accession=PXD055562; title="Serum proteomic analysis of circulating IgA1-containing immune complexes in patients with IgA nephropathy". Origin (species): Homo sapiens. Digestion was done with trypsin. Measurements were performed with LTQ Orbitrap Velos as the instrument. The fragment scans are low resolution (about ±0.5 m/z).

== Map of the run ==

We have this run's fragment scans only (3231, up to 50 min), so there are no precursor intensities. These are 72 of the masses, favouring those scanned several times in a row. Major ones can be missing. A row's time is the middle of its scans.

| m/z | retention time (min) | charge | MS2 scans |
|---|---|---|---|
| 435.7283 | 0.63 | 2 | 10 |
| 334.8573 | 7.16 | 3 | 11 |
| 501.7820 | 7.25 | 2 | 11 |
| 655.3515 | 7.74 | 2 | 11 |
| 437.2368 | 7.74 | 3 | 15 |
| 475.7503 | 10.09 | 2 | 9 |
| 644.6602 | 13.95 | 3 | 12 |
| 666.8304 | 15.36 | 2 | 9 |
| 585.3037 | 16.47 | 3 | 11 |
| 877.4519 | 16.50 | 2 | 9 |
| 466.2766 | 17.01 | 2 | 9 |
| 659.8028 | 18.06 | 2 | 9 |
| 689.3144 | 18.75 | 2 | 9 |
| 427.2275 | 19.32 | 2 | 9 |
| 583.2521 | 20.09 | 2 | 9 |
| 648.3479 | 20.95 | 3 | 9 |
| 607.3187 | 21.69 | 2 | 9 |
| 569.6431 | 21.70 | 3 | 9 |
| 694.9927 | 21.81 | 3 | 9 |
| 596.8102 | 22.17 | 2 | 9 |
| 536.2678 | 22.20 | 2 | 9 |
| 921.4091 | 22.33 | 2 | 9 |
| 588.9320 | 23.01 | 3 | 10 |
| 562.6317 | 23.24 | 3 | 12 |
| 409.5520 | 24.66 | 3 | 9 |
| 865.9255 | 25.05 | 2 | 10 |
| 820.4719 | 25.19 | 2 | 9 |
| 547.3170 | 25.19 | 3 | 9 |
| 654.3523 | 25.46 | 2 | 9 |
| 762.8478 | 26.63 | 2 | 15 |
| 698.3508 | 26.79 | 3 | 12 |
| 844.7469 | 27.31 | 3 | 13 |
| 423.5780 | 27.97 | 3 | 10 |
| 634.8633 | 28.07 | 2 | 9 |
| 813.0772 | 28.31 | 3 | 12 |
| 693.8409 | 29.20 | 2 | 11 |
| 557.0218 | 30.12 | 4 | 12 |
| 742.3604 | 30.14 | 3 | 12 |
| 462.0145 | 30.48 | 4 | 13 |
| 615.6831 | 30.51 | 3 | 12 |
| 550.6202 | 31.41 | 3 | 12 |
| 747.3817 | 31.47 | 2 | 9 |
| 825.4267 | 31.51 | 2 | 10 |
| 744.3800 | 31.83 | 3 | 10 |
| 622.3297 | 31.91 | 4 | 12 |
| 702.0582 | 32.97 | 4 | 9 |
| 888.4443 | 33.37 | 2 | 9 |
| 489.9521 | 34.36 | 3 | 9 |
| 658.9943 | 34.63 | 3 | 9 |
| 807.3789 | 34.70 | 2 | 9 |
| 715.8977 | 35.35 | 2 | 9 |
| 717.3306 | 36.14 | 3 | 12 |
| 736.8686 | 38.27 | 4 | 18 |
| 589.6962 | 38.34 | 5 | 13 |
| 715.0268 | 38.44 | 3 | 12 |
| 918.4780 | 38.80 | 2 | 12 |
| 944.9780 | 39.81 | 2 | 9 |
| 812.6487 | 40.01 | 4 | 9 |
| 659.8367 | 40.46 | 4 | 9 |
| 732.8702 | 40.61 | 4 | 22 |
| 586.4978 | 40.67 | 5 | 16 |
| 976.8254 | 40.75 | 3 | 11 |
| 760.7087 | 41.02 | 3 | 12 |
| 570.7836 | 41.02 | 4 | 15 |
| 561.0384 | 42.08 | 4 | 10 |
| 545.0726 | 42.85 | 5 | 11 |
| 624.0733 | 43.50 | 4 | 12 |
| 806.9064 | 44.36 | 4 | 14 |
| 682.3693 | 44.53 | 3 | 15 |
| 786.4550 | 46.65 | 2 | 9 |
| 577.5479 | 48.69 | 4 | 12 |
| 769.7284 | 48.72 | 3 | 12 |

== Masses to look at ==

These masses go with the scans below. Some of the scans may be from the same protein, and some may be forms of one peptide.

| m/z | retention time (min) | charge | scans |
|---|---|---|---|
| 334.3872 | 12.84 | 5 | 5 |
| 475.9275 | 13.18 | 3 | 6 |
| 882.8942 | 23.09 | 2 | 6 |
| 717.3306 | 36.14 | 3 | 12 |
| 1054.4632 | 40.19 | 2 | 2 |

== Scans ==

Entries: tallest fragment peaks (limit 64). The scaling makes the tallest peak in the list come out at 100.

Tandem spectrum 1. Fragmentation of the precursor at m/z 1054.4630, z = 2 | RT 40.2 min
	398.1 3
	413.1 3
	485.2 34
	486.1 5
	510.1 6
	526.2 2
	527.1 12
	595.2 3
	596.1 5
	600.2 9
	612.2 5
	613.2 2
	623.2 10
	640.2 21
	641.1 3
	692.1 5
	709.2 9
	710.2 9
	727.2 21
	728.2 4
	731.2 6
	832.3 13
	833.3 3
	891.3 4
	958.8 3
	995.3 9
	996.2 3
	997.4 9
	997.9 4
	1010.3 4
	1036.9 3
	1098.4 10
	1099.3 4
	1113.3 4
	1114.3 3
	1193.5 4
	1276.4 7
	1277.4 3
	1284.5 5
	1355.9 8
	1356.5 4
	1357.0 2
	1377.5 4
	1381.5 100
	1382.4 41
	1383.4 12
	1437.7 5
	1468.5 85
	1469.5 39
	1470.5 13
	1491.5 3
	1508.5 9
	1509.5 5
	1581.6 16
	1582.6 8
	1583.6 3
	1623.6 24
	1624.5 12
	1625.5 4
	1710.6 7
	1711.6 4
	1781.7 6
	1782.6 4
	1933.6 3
Assigned peaks:
485.2  y4
600.2  y5 +D
731.2  y6 +M
832.3  y7 +T
995.3  y8 +Y
1098.4  y9 +C
1284.5  y10 +W
1381.5  y11 +P
1468.5  y12 +S
1581.6  y13 +I
1710.6  y14 +E
1781.7  y15 +A
891.3  y15^2+
997.4  y17^2+ +PD
398.1  b4
527.1  b5 +E
640.2  b6 +I
727.2  b7 +S
1010.3  b9 +PW
1113.3  b10 +C
1276.4  b11 +Y
1377.5  b12 +T
1508.5  b13 +M
1623.6  b14 +D
1933.6  b17 +PNV
510.1  b5-17
623.2  b6-17
709.2  b7-18
710.2  b7-17
1491.5  b13-17
612.2  a6
486.1  y4 iso1
641.1  b6 iso1
728.2  b7 iso1
833.3  y7 iso1
996.2  y8 iso1
1099.3  y9 iso1
1114.3  b10 iso1
1277.4  b11 iso1
1382.4  y11 iso1
1469.5  y12 iso1
1509.5  b13 iso1
1582.6  y13 iso1
1624.5  b14 iso1
1711.6  y14 iso1
1782.6  y15 iso1
Candidate: NPDAEISPWCYTMDPNVR
Estimated confidence: near certain

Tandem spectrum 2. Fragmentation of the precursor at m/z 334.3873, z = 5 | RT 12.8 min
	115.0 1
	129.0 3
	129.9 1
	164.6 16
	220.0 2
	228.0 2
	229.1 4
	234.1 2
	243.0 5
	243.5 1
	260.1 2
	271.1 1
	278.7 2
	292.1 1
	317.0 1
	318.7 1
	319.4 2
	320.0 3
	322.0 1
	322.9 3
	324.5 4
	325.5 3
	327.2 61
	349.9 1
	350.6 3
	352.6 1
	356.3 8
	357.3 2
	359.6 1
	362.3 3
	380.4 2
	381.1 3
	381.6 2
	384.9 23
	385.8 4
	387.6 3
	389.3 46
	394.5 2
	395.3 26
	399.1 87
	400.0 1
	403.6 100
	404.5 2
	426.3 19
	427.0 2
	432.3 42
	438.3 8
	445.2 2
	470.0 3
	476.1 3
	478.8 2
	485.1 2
Assigned peaks:
395.3  y10^3+
438.3  y11^3+ +E
356.3  b4
485.1  b5 +E
357.3  b4 iso1
Candidate: GGKIEVQLKNEHTSK
Estimated confidence: very likely

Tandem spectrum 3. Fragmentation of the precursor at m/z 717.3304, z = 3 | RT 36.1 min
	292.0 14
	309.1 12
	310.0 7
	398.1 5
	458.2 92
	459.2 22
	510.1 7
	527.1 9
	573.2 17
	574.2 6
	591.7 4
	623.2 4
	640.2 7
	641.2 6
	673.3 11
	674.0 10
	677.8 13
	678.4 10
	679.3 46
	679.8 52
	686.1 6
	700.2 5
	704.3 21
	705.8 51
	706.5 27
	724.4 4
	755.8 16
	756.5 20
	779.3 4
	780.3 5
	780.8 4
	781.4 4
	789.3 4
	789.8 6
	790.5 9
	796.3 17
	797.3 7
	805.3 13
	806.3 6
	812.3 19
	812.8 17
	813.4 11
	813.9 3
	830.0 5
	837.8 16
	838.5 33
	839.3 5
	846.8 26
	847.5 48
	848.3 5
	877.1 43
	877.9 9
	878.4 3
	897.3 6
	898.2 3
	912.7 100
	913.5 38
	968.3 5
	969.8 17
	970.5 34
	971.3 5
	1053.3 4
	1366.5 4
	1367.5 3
Assigned peaks:
458.2  y4
573.2  y5 +D
704.3  y6 +M
805.3  y7 +T
968.3  y8 +Y
677.8  y11^2+ +PWC
755.8  y12^2+ +R
812.3  y13^2+ +I
877.1  y14^2+ +E
912.7  y15^2+ +A
969.8  y16^2+ +D
679.3  y17^3+ +P
398.1  b4
527.1  b5 +E
640.2  b6 +I
796.3  b7 +R
591.7  b10^2+ +PWC
673.3  b11^2+ +Y
789.8  b13^2+ +TM
846.8  b14^2+ +D
309.1  b3-18
510.1  b5-17
623.2  b6-17
779.3  b7-17
780.3  b13-18^2+
837.8  b14-18^2+
459.2  y4 iso1
574.2  y5 iso1
797.3  b7 iso1
806.3  y7 iso1
Candidate: NPDAEIRPWCYTMDPSVR
Estimated confidence: near certain

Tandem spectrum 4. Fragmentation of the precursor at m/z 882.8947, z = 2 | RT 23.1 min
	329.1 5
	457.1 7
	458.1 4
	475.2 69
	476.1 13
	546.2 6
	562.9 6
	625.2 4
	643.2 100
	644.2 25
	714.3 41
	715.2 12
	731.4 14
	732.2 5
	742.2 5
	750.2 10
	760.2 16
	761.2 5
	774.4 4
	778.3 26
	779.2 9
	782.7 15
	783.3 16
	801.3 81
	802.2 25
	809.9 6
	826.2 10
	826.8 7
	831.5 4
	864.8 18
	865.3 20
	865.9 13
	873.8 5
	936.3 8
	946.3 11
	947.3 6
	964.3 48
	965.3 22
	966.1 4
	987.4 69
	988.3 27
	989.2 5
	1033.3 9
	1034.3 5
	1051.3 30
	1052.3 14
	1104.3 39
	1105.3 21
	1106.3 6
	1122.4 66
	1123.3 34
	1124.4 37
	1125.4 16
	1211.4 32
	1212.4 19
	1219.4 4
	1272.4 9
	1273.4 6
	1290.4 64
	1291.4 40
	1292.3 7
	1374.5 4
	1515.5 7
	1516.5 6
Assigned peaks:
475.2  y4
546.2  y5 +A
643.2  y6 +P
714.3  y7 +A
801.3  y8 +S
987.4  y9 +W
1124.4  y10 +H
562.9  y10^2+
1211.4  y11 +S
1374.5  y12 +Y
731.4  y13^2+ +S
782.7  y14^2+ +C
826.2  y15^2+ +S
778.3  b7
964.3  b8 +W
1051.3  b9 +S
1122.4  b10 +A
1219.4  b11 +P
1290.4  b12 +A
1515.5  b14 +PQ
809.9  b15^2+ +C
457.1  y4-18
625.2  y6-18
760.2  b7-18
946.3  b8-18
1033.3  b9-18
1104.3  b10-18
1272.4  b12-18
750.2  a7
936.3  a8
873.8  precursor-18^2+
476.1  y4 iso1
644.2  y6 iso1
715.2  y7 iso1
779.2  b7 iso1
802.2  y8 iso1
947.3  b8-18 iso1
965.3  b8 iso1
988.3  y9 iso1
1034.3  b9-18 iso1
1052.3  b9 iso1
1105.3  b10-18 iso1
1123.3  b10 iso1
1125.4  y10 iso1
1212.4  y11 iso1
1273.4  b12-18 iso1
1291.4  b12 iso1
1516.5  b14 iso1
Candidate: LSCSYSHWSAPAPQCK
Estimated confidence: near certain

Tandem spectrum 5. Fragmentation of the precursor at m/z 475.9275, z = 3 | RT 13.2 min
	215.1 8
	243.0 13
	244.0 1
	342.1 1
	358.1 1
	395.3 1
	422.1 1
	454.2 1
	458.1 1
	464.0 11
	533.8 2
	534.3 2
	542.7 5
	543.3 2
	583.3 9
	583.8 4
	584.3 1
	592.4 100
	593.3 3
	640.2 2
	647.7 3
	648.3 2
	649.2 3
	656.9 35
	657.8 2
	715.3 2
Assigned peaks:
715.3  y6
542.7  y9^2+ +QLK
592.4  y10^2+ +V
656.9  y11^2+ +E
243.0  b2 +IE
647.7  y11-18^2+
215.1  a2
583.3  b5 or y5-18
Candidate: IEVQLKNEHTSK
Estimated confidence: near certain

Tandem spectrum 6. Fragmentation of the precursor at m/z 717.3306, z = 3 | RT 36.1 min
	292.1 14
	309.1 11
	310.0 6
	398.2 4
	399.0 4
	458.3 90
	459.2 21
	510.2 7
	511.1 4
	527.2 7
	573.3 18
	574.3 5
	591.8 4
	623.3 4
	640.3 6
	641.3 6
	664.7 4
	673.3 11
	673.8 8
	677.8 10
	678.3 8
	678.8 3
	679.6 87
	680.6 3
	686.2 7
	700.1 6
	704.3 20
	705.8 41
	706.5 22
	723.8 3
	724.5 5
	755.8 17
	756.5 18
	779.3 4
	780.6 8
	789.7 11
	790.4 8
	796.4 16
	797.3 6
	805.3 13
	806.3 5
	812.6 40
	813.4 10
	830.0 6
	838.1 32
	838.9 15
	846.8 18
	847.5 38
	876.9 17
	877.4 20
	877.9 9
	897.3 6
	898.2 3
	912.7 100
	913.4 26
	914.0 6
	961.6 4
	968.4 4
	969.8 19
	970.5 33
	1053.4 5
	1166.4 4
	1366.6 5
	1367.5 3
Same precursor as scan 3 and at about the same time. Shared peaks include scan 3's y8, y11^2+, y12^2+, y13^2+, y14^2+, y15^2+, y16^2+ and y17^3+.
Assigned peaks:
458.3  y4
573.3  y5 +D
704.3  y6 +M
805.3  y7 +T
968.4  y8 +Y
677.8  y11^2+ +PWC
755.8  y12^2+ +R
812.6  y13^2+ +I
877.4  y14^2+ +E
912.7  y15^2+ +A
969.8  y16^2+ +D
679.6  y17^3+ +P
398.2  b4
527.2  b5 +E
640.3  b6 +I
796.4  b7 +R
591.8  b10^2+ +PWC
673.3  b11^2+ +Y
723.8  b12^2+ +T
789.7  b13^2+ +M
846.8  b14^2+ +D
309.1  b3-18
510.2  b5-17
623.3  b6-17
779.3  b7-17
780.6  b13-18^2+
838.1  b14-18^2+
459.2  y4 iso1
574.3  y5 iso1
797.3  b7 iso1
806.3  y7 iso1
Candidate: NPDAEIRPWCYTMDPSVR
Estimated confidence: near certain

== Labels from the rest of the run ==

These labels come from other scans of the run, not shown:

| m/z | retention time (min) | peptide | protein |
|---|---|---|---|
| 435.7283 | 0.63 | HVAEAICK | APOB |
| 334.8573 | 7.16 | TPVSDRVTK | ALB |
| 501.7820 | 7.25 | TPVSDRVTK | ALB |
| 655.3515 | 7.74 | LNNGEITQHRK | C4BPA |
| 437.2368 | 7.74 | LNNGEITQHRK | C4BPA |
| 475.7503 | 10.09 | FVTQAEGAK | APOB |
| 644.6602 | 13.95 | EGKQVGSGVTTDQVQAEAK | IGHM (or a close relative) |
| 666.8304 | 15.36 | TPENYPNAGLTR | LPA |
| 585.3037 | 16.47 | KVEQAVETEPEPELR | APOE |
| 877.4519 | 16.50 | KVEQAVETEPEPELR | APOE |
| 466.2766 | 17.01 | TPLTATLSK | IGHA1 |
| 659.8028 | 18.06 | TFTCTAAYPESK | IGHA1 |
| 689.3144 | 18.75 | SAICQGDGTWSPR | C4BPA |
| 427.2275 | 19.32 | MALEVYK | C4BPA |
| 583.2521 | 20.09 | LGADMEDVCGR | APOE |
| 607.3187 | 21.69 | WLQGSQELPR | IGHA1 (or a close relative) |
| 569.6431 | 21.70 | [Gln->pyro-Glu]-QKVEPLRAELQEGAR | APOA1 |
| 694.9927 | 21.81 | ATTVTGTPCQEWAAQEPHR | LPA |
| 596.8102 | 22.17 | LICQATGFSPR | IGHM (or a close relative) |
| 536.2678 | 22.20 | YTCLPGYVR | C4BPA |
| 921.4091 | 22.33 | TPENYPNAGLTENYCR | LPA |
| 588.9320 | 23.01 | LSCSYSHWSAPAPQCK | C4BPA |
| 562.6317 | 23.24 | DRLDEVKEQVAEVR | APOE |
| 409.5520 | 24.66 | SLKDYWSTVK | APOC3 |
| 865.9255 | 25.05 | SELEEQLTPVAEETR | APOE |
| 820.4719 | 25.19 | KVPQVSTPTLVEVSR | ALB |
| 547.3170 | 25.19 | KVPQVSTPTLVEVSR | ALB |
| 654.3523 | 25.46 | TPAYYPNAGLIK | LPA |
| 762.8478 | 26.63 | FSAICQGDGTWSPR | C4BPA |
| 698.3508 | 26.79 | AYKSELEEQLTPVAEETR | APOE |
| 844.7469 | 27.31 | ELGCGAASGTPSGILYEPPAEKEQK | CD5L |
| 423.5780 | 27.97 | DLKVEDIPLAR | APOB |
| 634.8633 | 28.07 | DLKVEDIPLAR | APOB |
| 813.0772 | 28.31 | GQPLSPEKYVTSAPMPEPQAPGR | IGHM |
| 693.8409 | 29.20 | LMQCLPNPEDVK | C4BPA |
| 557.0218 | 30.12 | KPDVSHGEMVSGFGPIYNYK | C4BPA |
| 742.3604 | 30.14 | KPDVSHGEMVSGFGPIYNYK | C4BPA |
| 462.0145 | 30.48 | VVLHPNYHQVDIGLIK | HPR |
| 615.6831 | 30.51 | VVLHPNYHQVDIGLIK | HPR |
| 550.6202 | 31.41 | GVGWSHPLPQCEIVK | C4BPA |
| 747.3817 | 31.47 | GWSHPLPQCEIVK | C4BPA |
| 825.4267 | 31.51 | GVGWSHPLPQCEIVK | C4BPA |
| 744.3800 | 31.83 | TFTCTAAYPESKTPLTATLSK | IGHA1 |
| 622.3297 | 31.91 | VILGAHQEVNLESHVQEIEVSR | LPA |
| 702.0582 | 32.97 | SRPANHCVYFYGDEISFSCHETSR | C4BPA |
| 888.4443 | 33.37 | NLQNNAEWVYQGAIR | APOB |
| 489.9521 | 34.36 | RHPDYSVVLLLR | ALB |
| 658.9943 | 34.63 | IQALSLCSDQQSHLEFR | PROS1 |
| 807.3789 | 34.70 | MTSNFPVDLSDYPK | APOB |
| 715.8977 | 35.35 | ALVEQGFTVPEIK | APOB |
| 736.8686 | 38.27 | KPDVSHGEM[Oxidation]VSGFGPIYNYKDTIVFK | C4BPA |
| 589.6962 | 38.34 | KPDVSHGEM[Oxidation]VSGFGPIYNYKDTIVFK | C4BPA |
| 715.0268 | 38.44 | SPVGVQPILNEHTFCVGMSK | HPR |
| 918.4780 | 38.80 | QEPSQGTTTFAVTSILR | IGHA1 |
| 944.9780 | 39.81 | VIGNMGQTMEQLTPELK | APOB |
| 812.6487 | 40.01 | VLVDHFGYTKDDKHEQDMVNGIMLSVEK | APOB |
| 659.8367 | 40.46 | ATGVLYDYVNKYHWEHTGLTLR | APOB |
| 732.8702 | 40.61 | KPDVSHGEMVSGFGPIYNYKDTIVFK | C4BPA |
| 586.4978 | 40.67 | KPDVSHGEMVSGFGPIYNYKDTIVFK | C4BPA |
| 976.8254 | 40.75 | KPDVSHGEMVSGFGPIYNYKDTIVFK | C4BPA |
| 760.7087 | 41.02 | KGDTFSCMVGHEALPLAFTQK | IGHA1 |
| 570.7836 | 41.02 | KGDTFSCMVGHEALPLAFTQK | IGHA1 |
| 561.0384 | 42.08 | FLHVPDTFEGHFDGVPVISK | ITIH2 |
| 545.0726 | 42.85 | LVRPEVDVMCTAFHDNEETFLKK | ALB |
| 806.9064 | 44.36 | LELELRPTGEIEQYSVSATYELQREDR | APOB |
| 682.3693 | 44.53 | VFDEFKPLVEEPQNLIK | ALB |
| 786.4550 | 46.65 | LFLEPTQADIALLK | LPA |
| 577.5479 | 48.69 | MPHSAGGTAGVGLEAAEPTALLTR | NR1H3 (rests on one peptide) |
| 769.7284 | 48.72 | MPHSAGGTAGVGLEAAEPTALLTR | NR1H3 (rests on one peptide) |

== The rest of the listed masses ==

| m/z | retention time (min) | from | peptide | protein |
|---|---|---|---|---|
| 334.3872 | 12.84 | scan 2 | GGKIEVQLKNEHTSK | PROS1 |
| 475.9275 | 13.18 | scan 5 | IEVQLKNEHTSK | PROS1 |
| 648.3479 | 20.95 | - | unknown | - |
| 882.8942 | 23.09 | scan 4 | LSCSYSHWSAPAPQCK | C4BPA |
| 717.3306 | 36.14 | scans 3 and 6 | NPDAEIRPWCYTMDPSVR | LPA |
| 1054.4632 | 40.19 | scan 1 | NPDAEISPWCYTMDPNVR | LPA |
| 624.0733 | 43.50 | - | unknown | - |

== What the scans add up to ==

- Scans 1, 3 and 6: 2 peptides of Apolipoprotein(a) (LPA, P08519). These scans cover residues 1105-1122 and 1219-1236 of its 2040 residues.
- Scans 2 and 5: 2 peptides of Vitamin K-dependent protein S (PROS1, P07225). These scans cover residues 356-370 of its 676 residues.